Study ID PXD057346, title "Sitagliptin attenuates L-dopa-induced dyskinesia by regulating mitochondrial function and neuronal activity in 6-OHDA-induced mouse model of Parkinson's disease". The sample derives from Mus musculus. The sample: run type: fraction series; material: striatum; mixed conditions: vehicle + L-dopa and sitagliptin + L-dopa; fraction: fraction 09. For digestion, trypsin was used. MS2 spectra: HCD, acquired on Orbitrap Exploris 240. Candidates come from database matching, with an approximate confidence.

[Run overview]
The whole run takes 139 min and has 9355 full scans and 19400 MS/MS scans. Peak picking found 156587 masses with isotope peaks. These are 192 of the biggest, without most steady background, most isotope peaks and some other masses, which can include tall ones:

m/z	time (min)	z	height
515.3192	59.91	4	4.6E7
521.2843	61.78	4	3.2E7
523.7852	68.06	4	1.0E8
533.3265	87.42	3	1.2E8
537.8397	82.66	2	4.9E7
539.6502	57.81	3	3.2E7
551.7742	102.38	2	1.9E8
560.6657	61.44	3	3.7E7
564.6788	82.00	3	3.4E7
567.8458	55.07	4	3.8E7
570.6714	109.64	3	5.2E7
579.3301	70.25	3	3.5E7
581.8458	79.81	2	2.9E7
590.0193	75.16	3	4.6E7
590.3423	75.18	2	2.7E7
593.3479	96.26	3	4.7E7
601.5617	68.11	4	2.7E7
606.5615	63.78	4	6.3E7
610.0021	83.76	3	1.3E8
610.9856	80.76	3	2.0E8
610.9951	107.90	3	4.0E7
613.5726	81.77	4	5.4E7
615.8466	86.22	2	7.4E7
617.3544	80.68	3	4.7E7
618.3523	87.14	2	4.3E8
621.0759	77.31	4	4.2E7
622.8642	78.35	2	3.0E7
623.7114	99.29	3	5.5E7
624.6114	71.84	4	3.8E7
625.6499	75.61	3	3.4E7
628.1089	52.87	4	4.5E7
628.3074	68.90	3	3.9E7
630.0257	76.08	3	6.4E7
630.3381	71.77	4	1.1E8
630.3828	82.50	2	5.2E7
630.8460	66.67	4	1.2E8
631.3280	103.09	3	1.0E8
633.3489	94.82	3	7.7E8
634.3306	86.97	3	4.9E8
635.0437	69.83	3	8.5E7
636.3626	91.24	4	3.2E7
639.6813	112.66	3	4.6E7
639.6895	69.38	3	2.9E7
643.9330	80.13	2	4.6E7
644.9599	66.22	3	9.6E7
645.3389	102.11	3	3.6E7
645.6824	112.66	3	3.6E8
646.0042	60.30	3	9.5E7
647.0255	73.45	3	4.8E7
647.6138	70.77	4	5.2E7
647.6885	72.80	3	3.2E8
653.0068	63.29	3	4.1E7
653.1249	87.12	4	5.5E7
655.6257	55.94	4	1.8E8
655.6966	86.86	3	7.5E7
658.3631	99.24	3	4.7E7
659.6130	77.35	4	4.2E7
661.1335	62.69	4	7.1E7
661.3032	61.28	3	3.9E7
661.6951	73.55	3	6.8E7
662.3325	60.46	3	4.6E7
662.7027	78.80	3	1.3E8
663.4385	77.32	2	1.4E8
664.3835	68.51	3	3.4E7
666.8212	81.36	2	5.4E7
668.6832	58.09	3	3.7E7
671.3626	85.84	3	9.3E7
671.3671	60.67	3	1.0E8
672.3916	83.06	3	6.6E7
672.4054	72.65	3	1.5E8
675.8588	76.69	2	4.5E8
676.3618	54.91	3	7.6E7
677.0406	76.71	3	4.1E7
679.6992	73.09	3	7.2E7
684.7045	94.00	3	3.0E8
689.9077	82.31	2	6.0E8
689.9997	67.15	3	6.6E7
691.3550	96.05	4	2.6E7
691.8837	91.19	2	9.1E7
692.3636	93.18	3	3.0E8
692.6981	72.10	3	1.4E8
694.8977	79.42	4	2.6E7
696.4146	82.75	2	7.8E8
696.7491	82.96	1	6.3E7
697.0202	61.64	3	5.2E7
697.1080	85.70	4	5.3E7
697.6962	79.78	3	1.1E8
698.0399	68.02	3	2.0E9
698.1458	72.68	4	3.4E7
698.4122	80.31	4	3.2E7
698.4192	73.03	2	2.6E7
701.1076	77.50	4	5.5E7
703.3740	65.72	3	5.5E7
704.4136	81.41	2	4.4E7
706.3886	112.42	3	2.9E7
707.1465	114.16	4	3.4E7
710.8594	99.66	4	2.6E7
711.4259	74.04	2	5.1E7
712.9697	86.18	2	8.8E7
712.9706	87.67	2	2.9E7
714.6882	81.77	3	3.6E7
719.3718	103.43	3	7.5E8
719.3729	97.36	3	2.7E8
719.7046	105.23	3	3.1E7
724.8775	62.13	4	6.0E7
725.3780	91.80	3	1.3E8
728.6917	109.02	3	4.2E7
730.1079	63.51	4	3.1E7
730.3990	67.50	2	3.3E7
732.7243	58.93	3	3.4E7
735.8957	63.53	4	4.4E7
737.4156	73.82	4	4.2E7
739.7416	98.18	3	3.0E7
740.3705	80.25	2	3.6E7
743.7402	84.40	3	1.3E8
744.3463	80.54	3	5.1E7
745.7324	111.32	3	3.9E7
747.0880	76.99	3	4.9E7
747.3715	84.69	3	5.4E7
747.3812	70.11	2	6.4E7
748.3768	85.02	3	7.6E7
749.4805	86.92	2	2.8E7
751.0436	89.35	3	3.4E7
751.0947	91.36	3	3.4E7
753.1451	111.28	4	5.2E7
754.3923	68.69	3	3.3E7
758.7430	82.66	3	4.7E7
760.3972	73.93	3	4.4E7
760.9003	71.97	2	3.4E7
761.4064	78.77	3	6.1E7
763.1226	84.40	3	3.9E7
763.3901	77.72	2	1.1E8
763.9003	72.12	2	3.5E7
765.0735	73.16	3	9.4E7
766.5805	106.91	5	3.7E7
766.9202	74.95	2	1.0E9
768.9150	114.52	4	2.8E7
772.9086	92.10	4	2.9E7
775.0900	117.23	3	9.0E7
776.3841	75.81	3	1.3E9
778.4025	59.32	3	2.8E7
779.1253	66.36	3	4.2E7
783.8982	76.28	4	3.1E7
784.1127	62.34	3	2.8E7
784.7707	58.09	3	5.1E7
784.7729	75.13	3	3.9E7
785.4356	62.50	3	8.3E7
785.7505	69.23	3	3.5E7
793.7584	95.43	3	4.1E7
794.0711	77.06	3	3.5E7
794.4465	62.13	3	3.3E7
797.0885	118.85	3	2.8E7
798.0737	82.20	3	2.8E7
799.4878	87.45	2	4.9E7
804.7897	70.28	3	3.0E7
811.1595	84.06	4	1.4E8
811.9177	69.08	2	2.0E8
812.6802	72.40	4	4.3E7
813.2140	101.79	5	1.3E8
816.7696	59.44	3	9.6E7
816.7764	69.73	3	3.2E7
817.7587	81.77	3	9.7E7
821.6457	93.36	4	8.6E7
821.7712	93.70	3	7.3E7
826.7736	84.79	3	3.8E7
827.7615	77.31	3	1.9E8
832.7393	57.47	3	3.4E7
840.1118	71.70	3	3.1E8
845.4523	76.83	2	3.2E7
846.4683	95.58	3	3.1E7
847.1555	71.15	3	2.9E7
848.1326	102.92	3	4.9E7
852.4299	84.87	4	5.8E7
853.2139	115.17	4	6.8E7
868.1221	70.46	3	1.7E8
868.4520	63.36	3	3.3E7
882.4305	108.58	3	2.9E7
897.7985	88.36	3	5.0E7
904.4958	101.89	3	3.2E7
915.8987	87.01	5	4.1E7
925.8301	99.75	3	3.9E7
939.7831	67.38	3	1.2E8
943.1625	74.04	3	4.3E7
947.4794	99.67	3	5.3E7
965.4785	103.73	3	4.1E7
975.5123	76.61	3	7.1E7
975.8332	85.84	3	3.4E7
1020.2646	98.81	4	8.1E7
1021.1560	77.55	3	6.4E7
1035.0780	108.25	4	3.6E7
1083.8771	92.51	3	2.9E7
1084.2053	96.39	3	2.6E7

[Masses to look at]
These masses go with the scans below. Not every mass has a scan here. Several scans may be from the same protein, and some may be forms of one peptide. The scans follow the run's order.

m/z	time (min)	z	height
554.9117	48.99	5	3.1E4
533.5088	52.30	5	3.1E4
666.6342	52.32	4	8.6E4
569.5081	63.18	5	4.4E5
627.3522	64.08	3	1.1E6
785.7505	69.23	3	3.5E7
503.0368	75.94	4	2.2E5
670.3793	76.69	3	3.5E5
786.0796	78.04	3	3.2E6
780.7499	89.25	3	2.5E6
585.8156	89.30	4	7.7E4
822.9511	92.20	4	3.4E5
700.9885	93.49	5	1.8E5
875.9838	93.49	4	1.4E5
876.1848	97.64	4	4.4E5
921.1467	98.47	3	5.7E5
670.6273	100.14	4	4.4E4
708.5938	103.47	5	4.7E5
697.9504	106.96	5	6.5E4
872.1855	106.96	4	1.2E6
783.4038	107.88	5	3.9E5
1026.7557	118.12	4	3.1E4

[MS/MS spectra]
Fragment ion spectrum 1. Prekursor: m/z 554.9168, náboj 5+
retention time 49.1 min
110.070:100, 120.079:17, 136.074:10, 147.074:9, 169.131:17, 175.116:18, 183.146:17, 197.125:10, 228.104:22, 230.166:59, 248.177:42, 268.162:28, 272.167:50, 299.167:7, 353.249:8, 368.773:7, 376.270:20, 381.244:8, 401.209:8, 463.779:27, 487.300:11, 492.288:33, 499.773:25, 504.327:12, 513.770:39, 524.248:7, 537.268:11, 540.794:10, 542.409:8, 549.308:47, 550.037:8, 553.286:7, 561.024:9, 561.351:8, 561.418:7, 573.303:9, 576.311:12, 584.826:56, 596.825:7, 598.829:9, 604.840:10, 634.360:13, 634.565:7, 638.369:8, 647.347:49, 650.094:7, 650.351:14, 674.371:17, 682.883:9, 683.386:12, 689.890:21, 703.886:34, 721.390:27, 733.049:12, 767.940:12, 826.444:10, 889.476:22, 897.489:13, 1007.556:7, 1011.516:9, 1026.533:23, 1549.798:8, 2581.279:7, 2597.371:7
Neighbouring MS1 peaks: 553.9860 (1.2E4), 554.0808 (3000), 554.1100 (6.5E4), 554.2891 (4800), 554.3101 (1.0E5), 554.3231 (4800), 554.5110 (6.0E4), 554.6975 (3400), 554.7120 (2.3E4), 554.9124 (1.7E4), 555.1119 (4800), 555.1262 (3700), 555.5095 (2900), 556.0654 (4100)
Fragment ions: Imm-H (110.070), internal PV-CO (169.131), y1 (175.116), internal PV (197.125), intact tag (230.166), internal PLG (268.162), y2 (272.167), internal GLQ (299.167), internal PLGL (381.244), y3 (401.209), y6(2+) (463.779), internal K[+229.1629]E (487.300), y7(2+) (492.288), b10(2+) (513.770), b5 (537.268), y8-NH3(2+) (540.794), y8(2+) (549.308), b11-H2O(2+) (553.286), internal PAHPLG (573.303), y9-NH3(2+) (576.311), y9(2+) (584.826), y10(2+) (634.360), b13(2+) (647.347), b6 (650.351), y11-NH3(2+) (674.371), y11(2+) (682.883), y11(2+) isotope (683.386), b14(2+) (703.886), b7 (721.390), y13(2+) (767.940), b9 (889.476), b10 (1026.533)
Candidates:
#1 TGLQHLAPAHPLGLPVANGPAK[+229.1629]EPR (strong, 90%)
Protein: Diacylglycerol kinase iota (Dgki, D3YWQ0)

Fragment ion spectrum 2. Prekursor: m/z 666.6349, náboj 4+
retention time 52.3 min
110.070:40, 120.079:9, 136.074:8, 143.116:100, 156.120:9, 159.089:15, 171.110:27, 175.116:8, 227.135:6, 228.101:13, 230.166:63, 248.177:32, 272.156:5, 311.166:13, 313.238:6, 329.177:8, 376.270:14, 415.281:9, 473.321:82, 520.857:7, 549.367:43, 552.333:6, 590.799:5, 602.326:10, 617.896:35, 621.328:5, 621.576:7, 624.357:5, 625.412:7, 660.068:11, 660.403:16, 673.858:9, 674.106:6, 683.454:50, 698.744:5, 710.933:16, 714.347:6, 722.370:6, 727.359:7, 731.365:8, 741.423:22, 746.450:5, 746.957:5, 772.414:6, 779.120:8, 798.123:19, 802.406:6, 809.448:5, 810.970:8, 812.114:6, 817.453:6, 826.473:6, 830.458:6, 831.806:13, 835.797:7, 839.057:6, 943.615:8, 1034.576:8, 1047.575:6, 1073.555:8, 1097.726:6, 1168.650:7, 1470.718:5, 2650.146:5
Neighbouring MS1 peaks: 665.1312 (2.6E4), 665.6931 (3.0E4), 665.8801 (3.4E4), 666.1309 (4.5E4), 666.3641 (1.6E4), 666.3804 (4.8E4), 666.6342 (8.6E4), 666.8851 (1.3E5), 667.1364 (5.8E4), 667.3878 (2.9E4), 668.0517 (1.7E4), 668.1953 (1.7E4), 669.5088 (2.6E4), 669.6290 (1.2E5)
Fragment ions: Imm-H (110.070), a2 (143.116), Imm-W (159.089), b2 (171.110), intact tag (230.166), b3 (272.156), b4-H2O (311.166), b4 (329.177), y1 (376.270), internal GK[+229.1629] (415.281), y2 (473.321), y5(2+) (520.857), y6(2+) (549.367), internal HGK[+229.1629] (552.333), internal EDK[+229.1629] (602.326), y7(2+) (617.896), internal GK[+229.1629]PL (625.412), y11(3+) (660.068), y11(3+) isotope (660.403), y4 (683.454), y8(2+) (710.933), internal EDK[+229.1629]E (731.365), y13(3+) (741.423), y9(2+) (746.450), y9(2+) isotope (746.957), y14(3+) (779.120), y15(3+) (798.123), y10(2+) (810.970), y16(3+) (831.806), y6 (1097.726)
Candidates:
#1 GITGIEDK[+229.1629]EAWHGK[+229.1629]PLPK[+229.1629] (very strong, 99%)
Protein: Transketolase (Tkt, P40142)

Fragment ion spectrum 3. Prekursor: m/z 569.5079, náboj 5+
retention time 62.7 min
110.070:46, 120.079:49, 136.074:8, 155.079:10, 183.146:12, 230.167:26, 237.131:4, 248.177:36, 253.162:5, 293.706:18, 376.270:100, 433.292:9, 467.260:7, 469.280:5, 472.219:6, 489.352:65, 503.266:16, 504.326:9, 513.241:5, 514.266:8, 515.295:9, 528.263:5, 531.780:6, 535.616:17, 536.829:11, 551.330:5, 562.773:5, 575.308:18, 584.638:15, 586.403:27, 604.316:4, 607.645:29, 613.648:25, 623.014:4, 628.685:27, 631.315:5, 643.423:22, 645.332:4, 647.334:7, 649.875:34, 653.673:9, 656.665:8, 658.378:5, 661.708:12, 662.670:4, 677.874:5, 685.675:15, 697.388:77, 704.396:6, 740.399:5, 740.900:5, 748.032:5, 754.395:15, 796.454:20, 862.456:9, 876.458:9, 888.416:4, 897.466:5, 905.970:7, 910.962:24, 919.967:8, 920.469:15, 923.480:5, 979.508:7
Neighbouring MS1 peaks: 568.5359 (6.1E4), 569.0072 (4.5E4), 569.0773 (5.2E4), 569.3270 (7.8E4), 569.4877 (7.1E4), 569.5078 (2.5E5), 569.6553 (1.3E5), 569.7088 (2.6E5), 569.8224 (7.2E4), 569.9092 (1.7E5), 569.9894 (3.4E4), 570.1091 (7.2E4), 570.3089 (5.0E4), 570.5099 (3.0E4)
Fragment ions: Imm-H (110.070), Imm-F (120.079), internal GP (155.079), intact tag (230.167), internal VH (237.131), y3(2+) (293.706), y1 (376.270), y2 (489.352), b12(3+) (503.266), b13(3+) (535.616), b14(3+) (584.638), y3 (586.403), b15(3+) (613.648), y4 (643.423), b16(3+) (662.670), b12(2+) (754.395), b14(2+) (876.458), b15-H2O(2+) (910.962), b15(2+) (919.967), b15(2+) isotope (920.469)
Candidates:
#1 [+229.1629]-IRGAALDVHESEPFSFSQGPLK[+229.1629] (strong, 90%)
Protein: C-terminal-binding protein 1 (Ctbp1, O88712)

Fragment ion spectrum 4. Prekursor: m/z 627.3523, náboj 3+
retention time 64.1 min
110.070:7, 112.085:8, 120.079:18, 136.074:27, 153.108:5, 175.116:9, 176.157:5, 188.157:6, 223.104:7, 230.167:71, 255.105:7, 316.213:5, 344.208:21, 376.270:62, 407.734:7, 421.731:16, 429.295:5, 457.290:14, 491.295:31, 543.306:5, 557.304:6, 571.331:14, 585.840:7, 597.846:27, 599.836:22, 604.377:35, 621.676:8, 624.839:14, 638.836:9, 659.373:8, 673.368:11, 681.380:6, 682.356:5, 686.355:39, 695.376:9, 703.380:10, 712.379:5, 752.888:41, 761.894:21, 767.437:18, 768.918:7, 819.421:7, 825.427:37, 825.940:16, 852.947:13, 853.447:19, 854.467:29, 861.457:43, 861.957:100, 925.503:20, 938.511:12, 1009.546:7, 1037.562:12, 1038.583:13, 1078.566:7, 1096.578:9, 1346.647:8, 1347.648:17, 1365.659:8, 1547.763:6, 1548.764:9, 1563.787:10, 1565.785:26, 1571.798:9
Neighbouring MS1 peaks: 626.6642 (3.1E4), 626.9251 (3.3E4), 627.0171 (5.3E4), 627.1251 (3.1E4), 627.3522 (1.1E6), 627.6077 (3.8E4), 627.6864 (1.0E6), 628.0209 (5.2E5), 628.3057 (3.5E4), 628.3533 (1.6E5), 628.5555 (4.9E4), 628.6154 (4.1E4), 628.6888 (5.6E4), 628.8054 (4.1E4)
Fragment ions: Imm-R-NH3 (112.085), Imm-Y (136.074), intact tag (230.167), a1 (316.213), b1 (344.208), y1 (376.270), b5(2+) (421.731), a2 (429.295), b2 (457.290), y2 (491.295), b8(2+) (557.304), b3 (571.331), y8(2+) (597.846), y3 (604.377), prec-NH3(3+) (621.676), b9(2+) (638.836), b4 (686.355), b10(2+) (695.376), y10-H2O(2+) (703.380), y10(2+) (712.379), b11(2+) (752.888), y4 (767.437), y11(2+) (768.918), b5-NH3 (825.427), y5 (854.467), y6 (925.503), b6-NH3 (938.511), b7-NH3 (1009.546), y7 (1038.583), b8-NH3 (1096.578)
Candidates:
#1 [+229.1629]-NLNDRLASYLDK[+229.1629] (very strong, 99%)
Protein: Keratin, type I cytoskeletal 10 (KRT10, P13645, Homo sapiens) (or a close relative), a common contaminant

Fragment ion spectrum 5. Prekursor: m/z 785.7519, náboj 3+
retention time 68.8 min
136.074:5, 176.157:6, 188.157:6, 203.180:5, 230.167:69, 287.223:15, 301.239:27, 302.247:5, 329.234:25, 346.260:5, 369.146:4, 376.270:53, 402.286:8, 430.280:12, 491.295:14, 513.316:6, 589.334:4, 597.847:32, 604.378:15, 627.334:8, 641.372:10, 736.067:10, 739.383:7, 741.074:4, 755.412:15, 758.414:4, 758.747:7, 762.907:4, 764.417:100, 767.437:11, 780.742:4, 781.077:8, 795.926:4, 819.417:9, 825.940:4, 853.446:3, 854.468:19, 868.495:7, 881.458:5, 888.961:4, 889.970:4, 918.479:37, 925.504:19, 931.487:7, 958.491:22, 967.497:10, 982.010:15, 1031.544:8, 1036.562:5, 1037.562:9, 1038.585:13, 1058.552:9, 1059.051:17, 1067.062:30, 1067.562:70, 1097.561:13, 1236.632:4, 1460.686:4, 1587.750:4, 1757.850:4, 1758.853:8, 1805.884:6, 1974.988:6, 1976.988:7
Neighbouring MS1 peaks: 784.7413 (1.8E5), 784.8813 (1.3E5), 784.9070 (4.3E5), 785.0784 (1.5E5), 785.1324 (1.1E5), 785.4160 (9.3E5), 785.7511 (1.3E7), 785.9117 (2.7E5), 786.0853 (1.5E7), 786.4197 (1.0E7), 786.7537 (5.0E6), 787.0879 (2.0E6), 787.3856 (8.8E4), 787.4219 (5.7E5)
Against scan 4, this peptide measures about 475.20 Da heavier. The peaks in common include that scan's y1, y2, y3, y4, y5, y6, y7 and y8(2+). Moved by the same mass: scan 4's b1 to 819.417 (b5 here).
Fragment ions: Imm-Y (136.074), intact tag (230.167), a1 (301.239), b1 (329.234), y1 (376.270), a2 (402.286), b2 (430.280), y2 (491.295), b3-CH4SO (513.316), y8-NH3(2+) (589.334), y8(2+) (597.847), y3 (604.378), b4-CH4SO (641.372), b5-CH4SO (755.412), prec-CH4SO(3+) (764.417), y4 (767.437), b5 (819.417), y12(2+) (825.940), y5 (854.468), b6-CH4SO (868.495), y13-NH3(2+) (881.458), y13(2+) (889.970), y6 (925.504), y7 (1038.585), b8-CH4SO (1097.561)
Candidates:
#1 [+229.1629]-VTM[+15.9949]QNLNDRLASYLDK[+229.1629] (very strong, 99%)
Protein: Keratin, type I cytoskeletal 10 (KRT10, P13645, Homo sapiens) (or a close relative), a common contaminant

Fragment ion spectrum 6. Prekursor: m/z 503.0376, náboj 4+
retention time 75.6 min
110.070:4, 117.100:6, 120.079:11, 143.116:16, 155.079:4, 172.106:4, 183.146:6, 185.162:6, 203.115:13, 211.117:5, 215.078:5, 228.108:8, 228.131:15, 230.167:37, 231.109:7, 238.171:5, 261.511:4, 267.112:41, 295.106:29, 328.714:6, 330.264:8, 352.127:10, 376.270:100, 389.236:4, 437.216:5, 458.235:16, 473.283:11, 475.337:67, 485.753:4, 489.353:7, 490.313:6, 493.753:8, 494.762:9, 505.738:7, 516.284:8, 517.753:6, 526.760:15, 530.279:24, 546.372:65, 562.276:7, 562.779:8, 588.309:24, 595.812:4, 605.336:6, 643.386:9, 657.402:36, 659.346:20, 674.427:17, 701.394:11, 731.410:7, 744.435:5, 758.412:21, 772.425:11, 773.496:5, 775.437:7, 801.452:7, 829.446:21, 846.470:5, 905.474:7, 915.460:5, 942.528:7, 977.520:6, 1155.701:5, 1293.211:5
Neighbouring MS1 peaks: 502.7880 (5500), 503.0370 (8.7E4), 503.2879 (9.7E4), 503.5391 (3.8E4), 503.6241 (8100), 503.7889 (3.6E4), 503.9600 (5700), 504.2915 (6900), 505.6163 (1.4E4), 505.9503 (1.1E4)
Fragment ions: Imm-F (120.079), internal VQ (228.131), intact tag (230.167), b2-CH4SO (231.109), y2(2+) (238.171), a2 (267.112), b2 (295.106), b3 (352.127), y1 (376.270), internal DK[+229.1629] (473.283), y2 (475.337), b7-H2O(2+) (517.753), b7(2+) (526.760), y3 (546.372), b8(2+) (562.276), b8(2+) isotope (562.779), internal DK[+229.1629]D (588.309), internal GIDK[+229.1629] (643.386), y4-NH3 (657.402), b10-H2O(2+) (659.346), y4 (674.427), internal IDK[+229.1629]D (701.394), y5 (773.496)
Candidates:
#1 M[+15.9949]FGIDK[+229.1629]DAIVQAVK[+229.1629] (very strong, 99%)
Protein: Transketolase (Tkt, P40142)

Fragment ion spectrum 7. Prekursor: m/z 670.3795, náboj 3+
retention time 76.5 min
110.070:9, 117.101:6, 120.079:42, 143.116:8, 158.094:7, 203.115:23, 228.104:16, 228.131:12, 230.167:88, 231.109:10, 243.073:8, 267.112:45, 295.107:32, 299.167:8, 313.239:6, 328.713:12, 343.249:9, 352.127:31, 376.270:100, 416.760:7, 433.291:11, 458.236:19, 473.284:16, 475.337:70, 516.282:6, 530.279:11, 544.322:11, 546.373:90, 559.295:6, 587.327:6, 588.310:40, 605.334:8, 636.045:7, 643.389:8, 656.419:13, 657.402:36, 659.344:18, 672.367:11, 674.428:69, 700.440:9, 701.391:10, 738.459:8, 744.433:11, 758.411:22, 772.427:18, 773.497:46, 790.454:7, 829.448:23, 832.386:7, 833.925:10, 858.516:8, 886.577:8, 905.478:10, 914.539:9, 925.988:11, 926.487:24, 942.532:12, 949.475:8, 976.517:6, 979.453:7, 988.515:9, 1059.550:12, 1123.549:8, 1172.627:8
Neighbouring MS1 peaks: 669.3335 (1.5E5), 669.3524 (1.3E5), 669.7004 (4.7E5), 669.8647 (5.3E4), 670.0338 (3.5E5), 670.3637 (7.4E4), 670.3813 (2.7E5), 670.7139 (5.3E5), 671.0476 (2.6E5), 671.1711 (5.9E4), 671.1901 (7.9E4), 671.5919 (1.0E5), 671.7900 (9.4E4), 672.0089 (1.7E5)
The same neutral mass as scan 6, at another charge. Shared peaks include scan 6's b2, b3, y1, y2, y3, y4 and y5.
Fragment ions: Imm-F (120.079), internal VQ (228.131), intact tag (230.167), b2-CH4SO (231.109), a2 (267.112), b2 (295.107), internal VQA (299.167), b3 (352.127), y1 (376.270), internal DK[+229.1629] (473.284), y2 (475.337), internal K[+229.1629]DA (544.322), y3 (546.373), internal DK[+229.1629]D (588.310), internal GIDK[+229.1629] (643.389), y4-H2O (656.419), y4-NH3 (657.402), b10-H2O(2+) (659.344), y4 (674.428), internal IDK[+229.1629]D (701.391), y5 (773.497), y6 (886.577), b7-CH4SO (988.515), b8-CH4SO (1059.550), b8 (1123.549), b9-CH4SO (1172.627)
Candidates:
#1 M[+15.9949]FGIDK[+229.1629]DAIVQAVK[+229.1629] (very strong, 99%)
Protein: Transketolase (Tkt, P40142)

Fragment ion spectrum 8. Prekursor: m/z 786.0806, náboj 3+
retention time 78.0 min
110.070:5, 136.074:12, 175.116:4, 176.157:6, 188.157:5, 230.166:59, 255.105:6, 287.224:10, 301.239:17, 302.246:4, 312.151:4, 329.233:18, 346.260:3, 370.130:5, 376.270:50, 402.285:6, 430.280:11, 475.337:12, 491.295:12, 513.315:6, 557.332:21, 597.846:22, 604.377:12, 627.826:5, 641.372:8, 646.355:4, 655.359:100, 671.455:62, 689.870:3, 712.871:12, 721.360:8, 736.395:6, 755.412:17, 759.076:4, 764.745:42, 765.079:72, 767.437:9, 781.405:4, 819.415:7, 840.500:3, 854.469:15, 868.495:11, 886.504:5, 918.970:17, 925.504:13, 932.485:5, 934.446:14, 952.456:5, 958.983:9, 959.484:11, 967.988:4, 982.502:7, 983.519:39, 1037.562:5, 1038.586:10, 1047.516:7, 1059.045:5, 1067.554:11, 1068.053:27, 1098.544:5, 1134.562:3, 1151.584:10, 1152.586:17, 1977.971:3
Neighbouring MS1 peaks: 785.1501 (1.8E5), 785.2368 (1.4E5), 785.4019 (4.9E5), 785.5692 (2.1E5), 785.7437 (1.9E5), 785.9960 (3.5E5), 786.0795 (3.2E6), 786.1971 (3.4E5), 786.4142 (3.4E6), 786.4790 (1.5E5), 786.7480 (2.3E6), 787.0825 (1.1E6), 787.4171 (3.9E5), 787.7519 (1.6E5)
Against scan 5, this peptide measures about 0.99 Da heavier. The peaks in common include scan 5's y1, y2, y3, y4, y5, y6, y7 and y8(2+).
Fragment ions: Imm-Y (136.074), intact tag (230.166), a1 (301.239), b1 (329.233), y1 (376.270), a2 (402.285), b2 (430.280), y2 (491.295), b3-CH4SO (513.315), y8(2+) (597.846), y3 (604.377), b4-CH4SO (641.372), y9-H2O(2+) (646.355), y9(2+) (655.359), y10(2+) (712.871), b5-CH4SO (755.412), prec-CH4SO(3+) (764.745), prec-CH4SO(3+) isotope (765.079), y4 (767.437), b5 (819.415), y5 (854.469), b6-CH4SO (868.495), y6 (925.504), b6 (932.485), b7-CH4SO (983.519), y7 (1038.586), b7 (1047.516), b8-CH4SO (1098.544)
Candidates:
#1 [+229.1629]-VTM[+15.9949]QNLN[+0.9840]DRLASYLDK[+229.1629] (very strong, 99%)
Protein: Keratin, type I cytoskeletal 10 (KRT10, P13645, Homo sapiens) (or a close relative), a common contaminant

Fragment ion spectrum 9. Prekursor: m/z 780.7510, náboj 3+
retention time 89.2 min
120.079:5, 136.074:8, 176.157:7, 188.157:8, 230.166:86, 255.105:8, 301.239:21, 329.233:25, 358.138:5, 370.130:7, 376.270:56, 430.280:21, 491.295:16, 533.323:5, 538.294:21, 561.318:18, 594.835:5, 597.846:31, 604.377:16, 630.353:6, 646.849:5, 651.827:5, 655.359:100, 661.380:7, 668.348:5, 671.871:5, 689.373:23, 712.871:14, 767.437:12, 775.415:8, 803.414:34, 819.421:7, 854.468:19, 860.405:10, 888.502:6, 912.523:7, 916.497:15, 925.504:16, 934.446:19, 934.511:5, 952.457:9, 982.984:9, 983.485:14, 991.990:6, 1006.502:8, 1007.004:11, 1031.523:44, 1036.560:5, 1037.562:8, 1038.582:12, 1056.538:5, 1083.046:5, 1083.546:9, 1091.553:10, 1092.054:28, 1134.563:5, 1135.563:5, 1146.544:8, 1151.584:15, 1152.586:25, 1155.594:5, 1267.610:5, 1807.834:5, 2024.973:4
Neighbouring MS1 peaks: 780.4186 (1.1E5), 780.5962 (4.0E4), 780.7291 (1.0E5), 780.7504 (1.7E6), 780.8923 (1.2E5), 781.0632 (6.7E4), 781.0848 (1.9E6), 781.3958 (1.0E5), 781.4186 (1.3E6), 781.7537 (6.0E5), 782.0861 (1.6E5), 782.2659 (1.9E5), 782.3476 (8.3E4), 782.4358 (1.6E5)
Relative to scan 8, the neutral mass is about 15.99 Da lighter. Recurring here: that scan's y3, y4, y5, y6, y7, y8(2+), y9(2+) and y10(2+). Moved by the same mass: that scan's b5 to 803.414, b6 to 916.497, b7 to 1031.523.
Fragment ions: Imm-Y (136.074), intact tag (230.166), a1 (301.239), b1 (329.233), y1 (376.270), b2 (430.280), y2 (491.295), a3 (533.323), b3 (561.318), y8(2+) (597.846), y3 (604.377), y9-NH3(2+) (646.849), b9(2+) (651.827), y9(2+) (655.359), a4 (661.380), b4 (689.373), y10(2+) (712.871), y4 (767.437), a5 (775.415), b5 (803.414), y5 (854.468), a6 (888.502), b6 (916.497), y6 (925.504), b15(2+) (982.984), b15(2+) isotope (983.485), y15(2+) (1006.502), y15(2+) isotope (1007.004), b7 (1031.523), y7 (1038.582), b8 (1146.544)
Candidates:
#1 [+229.1629]-VTMQNLN[+0.9840]DRLASYLDK[+229.1629] (very strong, 99%)
Protein: Keratin, type I cytoskeletal 10 (KRT10, P13645, Homo sapiens) (or a close relative), a common contaminant

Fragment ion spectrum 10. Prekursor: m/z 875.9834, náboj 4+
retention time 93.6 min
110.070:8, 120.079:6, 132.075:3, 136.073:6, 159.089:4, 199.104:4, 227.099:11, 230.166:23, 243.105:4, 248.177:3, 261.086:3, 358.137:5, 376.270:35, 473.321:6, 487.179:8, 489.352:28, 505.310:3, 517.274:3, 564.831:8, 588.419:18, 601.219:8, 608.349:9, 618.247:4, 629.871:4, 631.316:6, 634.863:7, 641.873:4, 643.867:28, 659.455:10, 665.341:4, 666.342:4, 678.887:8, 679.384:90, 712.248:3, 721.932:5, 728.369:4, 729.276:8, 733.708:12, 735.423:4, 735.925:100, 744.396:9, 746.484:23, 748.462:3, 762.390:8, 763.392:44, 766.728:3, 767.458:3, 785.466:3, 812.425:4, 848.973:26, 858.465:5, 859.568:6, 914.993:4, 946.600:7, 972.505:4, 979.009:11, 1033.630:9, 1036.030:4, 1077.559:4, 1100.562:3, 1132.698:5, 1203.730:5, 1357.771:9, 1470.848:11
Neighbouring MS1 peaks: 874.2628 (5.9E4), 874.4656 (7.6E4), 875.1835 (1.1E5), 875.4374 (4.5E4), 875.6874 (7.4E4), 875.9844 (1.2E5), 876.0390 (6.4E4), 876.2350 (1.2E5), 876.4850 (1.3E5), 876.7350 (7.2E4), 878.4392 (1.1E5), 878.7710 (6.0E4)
Fragment ions: internal PE-CO (199.104), internal PE (227.099), intact tag (230.166), internal NQ (243.105), internal EM (261.086), internal PEM (358.137), y1 (376.270), internal PEME (487.179), y2 (489.352), b6(2+) (564.831), y3 (588.419), internal PEMEN (601.219), b7(2+) (608.349), b8-H2O(2+) (634.863), b8(2+) (643.867), y4 (659.455), b9(2+) (679.384), internal PEMENQ (729.276), b10(2+) (735.925), y5 (746.484), b12(2+) (848.973), y6 (859.568), y7 (946.600), b14(2+) (979.009), y8 (1033.630), b15(2+) (1036.030), y9 (1132.698), y10 (1203.730), b9 (1357.771), b10 (1470.848)
Candidates:
#1 [+229.1629]-K[+229.1629]GEQINSAALPEMENQVAVSSLSAVIK[+229.1629] (very strong, 99%)
Protein: DNA mismatch repair protein Msh2 (Msh2, P43247)

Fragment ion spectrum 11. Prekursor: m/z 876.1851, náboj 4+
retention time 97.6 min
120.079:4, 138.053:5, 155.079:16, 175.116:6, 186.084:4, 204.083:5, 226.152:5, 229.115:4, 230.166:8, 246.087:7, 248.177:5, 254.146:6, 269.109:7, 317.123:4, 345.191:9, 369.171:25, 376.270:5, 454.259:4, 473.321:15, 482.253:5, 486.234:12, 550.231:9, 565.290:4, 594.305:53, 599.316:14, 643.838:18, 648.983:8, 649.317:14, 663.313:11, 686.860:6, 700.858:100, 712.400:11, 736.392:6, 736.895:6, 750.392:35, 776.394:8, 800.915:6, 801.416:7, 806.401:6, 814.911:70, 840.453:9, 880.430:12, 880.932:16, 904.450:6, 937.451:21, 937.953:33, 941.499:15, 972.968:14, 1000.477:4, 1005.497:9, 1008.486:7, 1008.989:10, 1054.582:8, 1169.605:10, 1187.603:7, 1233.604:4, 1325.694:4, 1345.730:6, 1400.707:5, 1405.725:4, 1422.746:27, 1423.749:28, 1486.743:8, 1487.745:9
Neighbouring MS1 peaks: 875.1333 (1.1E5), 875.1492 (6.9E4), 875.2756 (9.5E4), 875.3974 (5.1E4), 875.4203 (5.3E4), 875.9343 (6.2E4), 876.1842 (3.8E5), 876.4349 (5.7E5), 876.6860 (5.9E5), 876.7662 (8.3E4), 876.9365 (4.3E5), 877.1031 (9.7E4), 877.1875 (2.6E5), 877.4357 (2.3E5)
Fragment ions: internal PG (155.079), y1 (175.116), internal NA (186.084), internal VE (229.115), intact tag (230.166), internal MN (246.087), internal PGV (254.146), internal MNA (317.123), b1 (345.191), internal PGVD (369.171), internal PGVDL (482.253), y4-CH4SO (486.234), y4 (550.231), b9(2+) (594.305), y5-CH4SO (599.316), b10(2+) (643.838), y5 (663.313), b11(2+) (700.858), y6-CH4SO (712.400), b12(2+) (750.392), y6 (776.394), b13-NH3(2+) (806.401), b13(2+) (814.911), y7-CH4SO (840.453), b14(2+) (880.430), b14(2+) isotope (880.932), y7 (904.450), b15(2+) (937.451), b15(2+) isotope (937.953), y8-CH4SO (941.499), b16(2+) (972.968), y8 (1005.497), b17(2+) (1008.486), b17(2+) isotope (1008.989), y9-CH4SO (1054.582), y10-CH4SO (1169.605), b9 (1187.603), y10 (1233.604), y12-CH4SO (1325.694), b11 (1400.707), y13-CH4SO (1422.746), y13-CH4SO isotope (1423.749), y13 (1486.743), y13 isotope (1487.745)
Candidates:
#1 [+229.1629]-DLRNVSTGDVNVEMNAAPGVDLTQLLNNM[+15.9949]R (very strong, 99%)
Protein: Keratin, type I cytoskeletal 10 (KRT10, P13645, Homo sapiens) (or a close relative), a common contaminant

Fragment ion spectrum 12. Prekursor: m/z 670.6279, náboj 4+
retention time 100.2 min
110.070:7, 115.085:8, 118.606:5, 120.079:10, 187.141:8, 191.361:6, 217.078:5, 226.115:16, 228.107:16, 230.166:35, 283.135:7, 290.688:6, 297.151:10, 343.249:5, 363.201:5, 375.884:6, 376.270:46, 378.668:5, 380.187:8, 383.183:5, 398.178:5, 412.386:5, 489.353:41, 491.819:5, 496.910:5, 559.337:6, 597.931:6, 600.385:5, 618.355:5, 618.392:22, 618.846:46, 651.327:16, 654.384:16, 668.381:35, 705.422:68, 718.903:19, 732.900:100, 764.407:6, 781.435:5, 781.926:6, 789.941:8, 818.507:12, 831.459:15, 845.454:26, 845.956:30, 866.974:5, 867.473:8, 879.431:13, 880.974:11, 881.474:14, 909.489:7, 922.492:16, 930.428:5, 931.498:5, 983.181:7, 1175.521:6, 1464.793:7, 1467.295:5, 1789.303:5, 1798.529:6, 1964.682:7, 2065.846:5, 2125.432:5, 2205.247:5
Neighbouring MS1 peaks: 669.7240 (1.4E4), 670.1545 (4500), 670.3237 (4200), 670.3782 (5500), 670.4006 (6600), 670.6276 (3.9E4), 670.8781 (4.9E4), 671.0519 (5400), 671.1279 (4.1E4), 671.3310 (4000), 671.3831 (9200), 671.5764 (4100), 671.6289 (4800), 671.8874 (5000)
Fragment ions: no ion series assigned
Candidates: no reliable match

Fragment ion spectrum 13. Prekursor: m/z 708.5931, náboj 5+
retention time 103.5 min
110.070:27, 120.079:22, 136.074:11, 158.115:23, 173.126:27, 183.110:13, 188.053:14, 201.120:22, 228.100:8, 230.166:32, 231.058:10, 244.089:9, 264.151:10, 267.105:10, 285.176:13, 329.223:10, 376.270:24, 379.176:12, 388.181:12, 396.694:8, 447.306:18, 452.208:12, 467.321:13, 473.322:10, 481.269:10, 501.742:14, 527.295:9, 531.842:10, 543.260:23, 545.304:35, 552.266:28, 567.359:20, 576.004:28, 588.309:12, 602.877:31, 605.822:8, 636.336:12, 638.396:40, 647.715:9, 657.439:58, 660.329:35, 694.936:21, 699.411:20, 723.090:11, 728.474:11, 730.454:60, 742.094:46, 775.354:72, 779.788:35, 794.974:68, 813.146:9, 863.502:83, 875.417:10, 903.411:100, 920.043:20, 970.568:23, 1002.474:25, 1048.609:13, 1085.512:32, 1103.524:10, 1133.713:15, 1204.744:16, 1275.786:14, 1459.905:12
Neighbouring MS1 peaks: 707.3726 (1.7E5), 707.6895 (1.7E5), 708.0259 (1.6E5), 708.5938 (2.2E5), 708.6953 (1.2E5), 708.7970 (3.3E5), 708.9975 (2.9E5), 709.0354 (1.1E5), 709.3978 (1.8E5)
Fragment ions: Imm-H (110.070), internal VT-CO (173.126), internal VT-H2O (183.110), internal VT (201.120), intact tag (230.166), internal DD (231.058), internal DQ (244.089), b2-H2O(2+) (264.151), internal HE (267.105), y1 (376.270), b4-H2O(2+) (379.176), b4(2+) (388.181), b5(2+) (452.208), y4(2+) (467.321), b6(2+) (501.742), b2-H2O (527.295), y5(2+) (531.842), b7-H2O(2+) (543.260), b2 (545.304), b7(2+) (552.266), y6(2+) (567.359), y12(3+) (576.004), y7(2+) (602.877), y8(2+) (638.396), b3 (660.329), y9(2+) (694.936), y16(3+) (699.411), y17(3+) (723.090), y10(2+) (730.454), y18(3+) (742.094), b4 (775.354), y19(3+) (779.788), y11(2+) (794.974), y12(2+) (863.502), a5 (875.417), b5 (903.411), y13(2+) (920.043), y14(2+) (970.568), b6 (1002.474), y16(2+) (1048.609), b7-H2O (1085.512), b7 (1103.524), y6 (1133.713), y7 (1204.744), y8 (1275.786), y10 (1459.905)
Candidates:
#1 [+229.1629]-SK[+100.0160]DDQVTVIGAGVTLHEALAAAESLK[+229.1629]K[+229.1629] (strong, 90%)
Protein: Transketolase (Tkt, P40142)

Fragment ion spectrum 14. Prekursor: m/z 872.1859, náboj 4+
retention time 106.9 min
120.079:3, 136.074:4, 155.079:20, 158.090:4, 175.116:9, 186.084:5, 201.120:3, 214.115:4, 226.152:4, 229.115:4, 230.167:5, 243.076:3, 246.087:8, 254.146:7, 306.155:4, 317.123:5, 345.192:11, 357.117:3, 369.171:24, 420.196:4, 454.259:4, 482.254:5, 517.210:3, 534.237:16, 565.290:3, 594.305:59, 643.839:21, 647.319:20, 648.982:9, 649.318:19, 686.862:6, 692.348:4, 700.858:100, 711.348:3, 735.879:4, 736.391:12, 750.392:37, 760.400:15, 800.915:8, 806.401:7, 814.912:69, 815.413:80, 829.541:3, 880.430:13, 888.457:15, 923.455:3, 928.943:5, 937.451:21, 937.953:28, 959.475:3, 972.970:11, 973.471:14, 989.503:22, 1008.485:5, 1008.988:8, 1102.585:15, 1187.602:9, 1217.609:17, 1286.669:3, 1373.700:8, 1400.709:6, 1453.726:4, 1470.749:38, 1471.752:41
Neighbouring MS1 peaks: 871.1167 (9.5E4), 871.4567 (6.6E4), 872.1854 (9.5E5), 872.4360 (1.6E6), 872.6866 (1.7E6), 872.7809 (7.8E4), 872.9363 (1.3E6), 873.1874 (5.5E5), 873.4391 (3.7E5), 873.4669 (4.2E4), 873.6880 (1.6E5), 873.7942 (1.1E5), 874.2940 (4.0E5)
Compared with scan 11, the neutral mass is about 16.00 Da lighter. The peaks in common include that scan's b11(2+), b12(2+), b13(2+), b14(2+), b15(2+), b16(2+), b17(2+) and y1. Moved by the same mass: scan 11's y4 to 534.237, y5 to 647.319, y6 to 760.400, y7 to 888.457, y8 to 989.503.
Fragment ions: internal PG (155.079), y1-NH3 (158.090), y1 (175.116), internal NA (186.084), internal VE-CO (201.120), internal NV (214.115), internal VE (229.115), intact tag (230.167), internal MN (246.087), internal PGV (254.146), y2 (306.155), internal MNA (317.123), b1 (345.192), internal PGVD (369.171), y3 (420.196), internal PGVDL (482.254), y4-NH3 (517.210), y4 (534.237), b9(2+) (594.305), b10(2+) (643.839), y5 (647.319), b11-NH3(2+) (692.348), b11(2+) (700.858), y13(2+) (735.879), b12(2+) (750.392), y6 (760.400), b13-NH3(2+) (806.401), b13(2+) (814.912), b13(2+) isotope (815.413), b14(2+) (880.430), y7 (888.457), b15-NH3(2+) (928.943), b15(2+) (937.451), b15(2+) isotope (937.953), b16(2+) (972.970), b16(2+) isotope (973.471), y8 (989.503), b17(2+) (1008.485), b17(2+) isotope (1008.988), y9 (1102.585), b9 (1187.602), y10 (1217.609), b10 (1286.669), y12 (1373.700), b11 (1400.709), y13-NH3 (1453.726), y13 (1470.749), y13 isotope (1471.752)
Candidates:
#1 [+229.1629]-DLRNVSTGDVNVEMNAAPGVDLTQLLNNMR (very strong, 99%)
Protein: Keratin, type I cytoskeletal 10 (KRT10, P13645, Homo sapiens) (or a close relative), a common contaminant

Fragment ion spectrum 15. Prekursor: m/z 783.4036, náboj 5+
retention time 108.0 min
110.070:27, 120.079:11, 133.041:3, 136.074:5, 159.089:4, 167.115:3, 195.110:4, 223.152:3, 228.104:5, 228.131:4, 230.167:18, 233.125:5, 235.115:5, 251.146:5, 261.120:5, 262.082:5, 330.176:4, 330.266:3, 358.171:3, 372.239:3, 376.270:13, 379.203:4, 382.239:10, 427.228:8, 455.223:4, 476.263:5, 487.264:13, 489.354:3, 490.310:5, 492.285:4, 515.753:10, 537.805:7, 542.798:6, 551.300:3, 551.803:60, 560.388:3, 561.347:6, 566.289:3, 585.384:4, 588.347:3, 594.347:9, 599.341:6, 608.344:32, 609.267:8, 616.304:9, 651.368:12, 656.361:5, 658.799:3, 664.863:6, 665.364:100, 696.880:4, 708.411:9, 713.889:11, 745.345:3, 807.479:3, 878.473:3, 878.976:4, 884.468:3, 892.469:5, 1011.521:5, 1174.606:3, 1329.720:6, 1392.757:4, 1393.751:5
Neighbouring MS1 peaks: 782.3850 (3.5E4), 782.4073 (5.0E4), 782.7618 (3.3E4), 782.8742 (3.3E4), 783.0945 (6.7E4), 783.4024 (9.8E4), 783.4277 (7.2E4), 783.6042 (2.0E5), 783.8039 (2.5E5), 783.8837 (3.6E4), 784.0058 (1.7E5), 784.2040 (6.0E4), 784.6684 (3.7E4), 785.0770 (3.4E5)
Fragment ions: Imm-H (110.070), Imm-F (120.079), Imm-C(cam) (133.041), Imm-Y (136.074), internal PP-CO (167.115), internal PP (195.110), internal HI-CO (223.152), internal IN (228.131), intact tag (230.167), internal PY-CO (233.125), internal PH (235.115), internal HI (251.146), internal PY (261.120), internal TC[+57.0215] (262.082), internal PPY (358.171), b2 (372.239), internal LQH (379.203), y3 (382.239), internal PPPY (455.223), b3 (487.264), y4-H2O (492.285), b6-H2O(2+) (542.798), b6(2+) (551.803), internal K[+229.1629]IN (585.384), b7-H2O(2+) (599.341), b7(2+) (608.344), b4 (616.304), b8-H2O(2+) (656.361), b8(2+) (665.364), y12(2+) (696.880), b9(2+) (713.889), b5 (745.345), b12(2+) (892.469), b8 (1329.720), y12 (1392.757), y12 isotope (1393.751)
Candidates:
#1 [+229.1629]-AADEEK[+229.1629]INPPPYLTC[+57.0215]ESFPHAVDHILQHLL (strong, 90%)
Protein: Haloacid dehalogenase-like hydrolase domain-containing protein 2 (Hdhd2, Q3UGR5)

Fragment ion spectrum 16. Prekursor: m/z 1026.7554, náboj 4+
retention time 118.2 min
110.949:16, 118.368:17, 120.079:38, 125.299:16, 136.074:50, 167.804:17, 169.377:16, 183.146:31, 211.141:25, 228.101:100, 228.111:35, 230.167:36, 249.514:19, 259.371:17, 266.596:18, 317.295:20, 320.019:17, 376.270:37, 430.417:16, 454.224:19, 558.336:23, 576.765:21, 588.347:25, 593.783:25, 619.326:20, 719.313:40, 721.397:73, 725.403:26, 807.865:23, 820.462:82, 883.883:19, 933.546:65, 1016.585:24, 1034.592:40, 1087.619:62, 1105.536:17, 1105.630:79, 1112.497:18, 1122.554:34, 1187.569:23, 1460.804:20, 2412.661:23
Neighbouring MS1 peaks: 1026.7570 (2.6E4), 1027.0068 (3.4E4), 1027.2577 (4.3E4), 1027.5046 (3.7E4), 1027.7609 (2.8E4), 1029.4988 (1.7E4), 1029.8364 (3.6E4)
Fragment ions: Imm-F (120.079), Imm-Y (136.074), internal PI-CO (183.146), internal PI (211.141), intact tag (230.167), y1 (376.270), b3 (558.336), y3-CH4SO (588.347), y8(2+) (593.783), internal PIYSEE (719.313), b4 (721.397), y4-CH4SO (725.403), b5 (820.462), b6 (933.546), b7-H2O (1016.585), b7 (1034.592), b8-H2O (1087.619), b8 (1105.630), y7-NH3 (1112.497), y8-CH4SO (1122.554), b11-H2O (1460.804)
Candidates:
#1 [+229.1629]-IQSYVLTAPIYSEEALFIASFESEGPENHM[+15.9949]EK[+229.1629] (strong, 90%)
Protein: RasGEF domain family, member 1A (Rasgef1a, A0A0N4SVR5)

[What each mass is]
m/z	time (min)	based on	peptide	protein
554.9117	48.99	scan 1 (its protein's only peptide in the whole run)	TGLQHLAPAHPLGLPVANGPAK[+229.1629]EPR	Dgki (rests on one peptide)
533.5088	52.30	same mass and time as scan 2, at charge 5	GITGIEDK[+229.1629]EAWHGK[+229.1629]PLPK[+229.1629]	Tkt
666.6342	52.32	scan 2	GITGIEDK[+229.1629]EAWHGK[+229.1629]PLPK[+229.1629]	Tkt
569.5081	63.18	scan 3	[+229.1629]-IRGAALDVHESEPFSFSQGPLK[+229.1629]	Ctbp1
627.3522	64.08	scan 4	[+229.1629]-NLNDRLASYLDK[+229.1629]	KRT10 of Homo sapiens (or a close relative), a contaminant
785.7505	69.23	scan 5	[+229.1629]-VTM[+15.9949]QNLNDRLASYLDK[+229.1629]	KRT10 of Homo sapiens (or a close relative), a contaminant
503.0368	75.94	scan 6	M[+15.9949]FGIDK[+229.1629]DAIVQAVK[+229.1629]	Tkt
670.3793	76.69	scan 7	M[+15.9949]FGIDK[+229.1629]DAIVQAVK[+229.1629]	Tkt
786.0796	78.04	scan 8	[+229.1629]-VTM[+15.9949]QNLN[+0.9840]DRLASYLDK[+229.1629]	KRT10 of Homo sapiens (or a close relative), a contaminant
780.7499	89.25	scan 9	[+229.1629]-VTMQNLN[+0.9840]DRLASYLDK[+229.1629]	KRT10 of Homo sapiens (or a close relative), a contaminant
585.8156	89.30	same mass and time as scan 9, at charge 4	[+229.1629]-VTMQNLN[+0.9840]DRLASYLDK[+229.1629]	KRT10 of Homo sapiens (or a close relative), a contaminant
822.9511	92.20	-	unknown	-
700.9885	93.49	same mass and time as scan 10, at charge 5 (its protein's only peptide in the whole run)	[+229.1629]-K[+229.1629]GEQINSAALPEMENQVAVSSLSAVIK[+229.1629]	Msh2 (rests on one peptide)
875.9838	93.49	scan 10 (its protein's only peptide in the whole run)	[+229.1629]-K[+229.1629]GEQINSAALPEMENQVAVSSLSAVIK[+229.1629]	Msh2 (rests on one peptide)
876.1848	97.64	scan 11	[+229.1629]-DLRNVSTGDVNVEMNAAPGVDLTQLLNNM[+15.9949]R	KRT10 of Homo sapiens (or a close relative), a contaminant
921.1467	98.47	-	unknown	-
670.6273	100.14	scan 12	unknown	-
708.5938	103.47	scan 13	[+229.1629]-SK[+100.0160]DDQVTVIGAGVTLHEALAAAESLK[+229.1629]K[+229.1629]	Tkt
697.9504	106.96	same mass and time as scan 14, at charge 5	[+229.1629]-DLRNVSTGDVNVEMNAAPGVDLTQLLNNMR	KRT10 of Homo sapiens (or a close relative), a contaminant
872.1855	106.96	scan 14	[+229.1629]-DLRNVSTGDVNVEMNAAPGVDLTQLLNNMR	KRT10 of Homo sapiens (or a close relative), a contaminant
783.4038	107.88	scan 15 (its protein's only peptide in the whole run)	[+229.1629]-AADEEK[+229.1629]INPPPYLTC[+57.0215]ESFPHAVDHILQHLL	Hdhd2 (rests on one peptide)
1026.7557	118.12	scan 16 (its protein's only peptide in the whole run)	[+229.1629]-IQSYVLTAPIYSEEALFIASFESEGPENHM[+15.9949]EK[+229.1629]	Rasgef1a (rests on one peptide)

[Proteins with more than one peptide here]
- Scans 2, 6, 7 and 13: 3 peptides of Transketolase (Tkt, P40142). These scans cover residues 247-264, 498-524 and 604-617 of its 623 residues.
- Scans 4, 5, 8, 9, 11 and 14: 3 peptides of Keratin, type I cytoskeletal 10 (KRT10, P13645, Homo sapiens), a common contaminant. These scans cover residues 148-163 and 293-322 of its 584 residues. 1 of the peptides could also come from a close relative.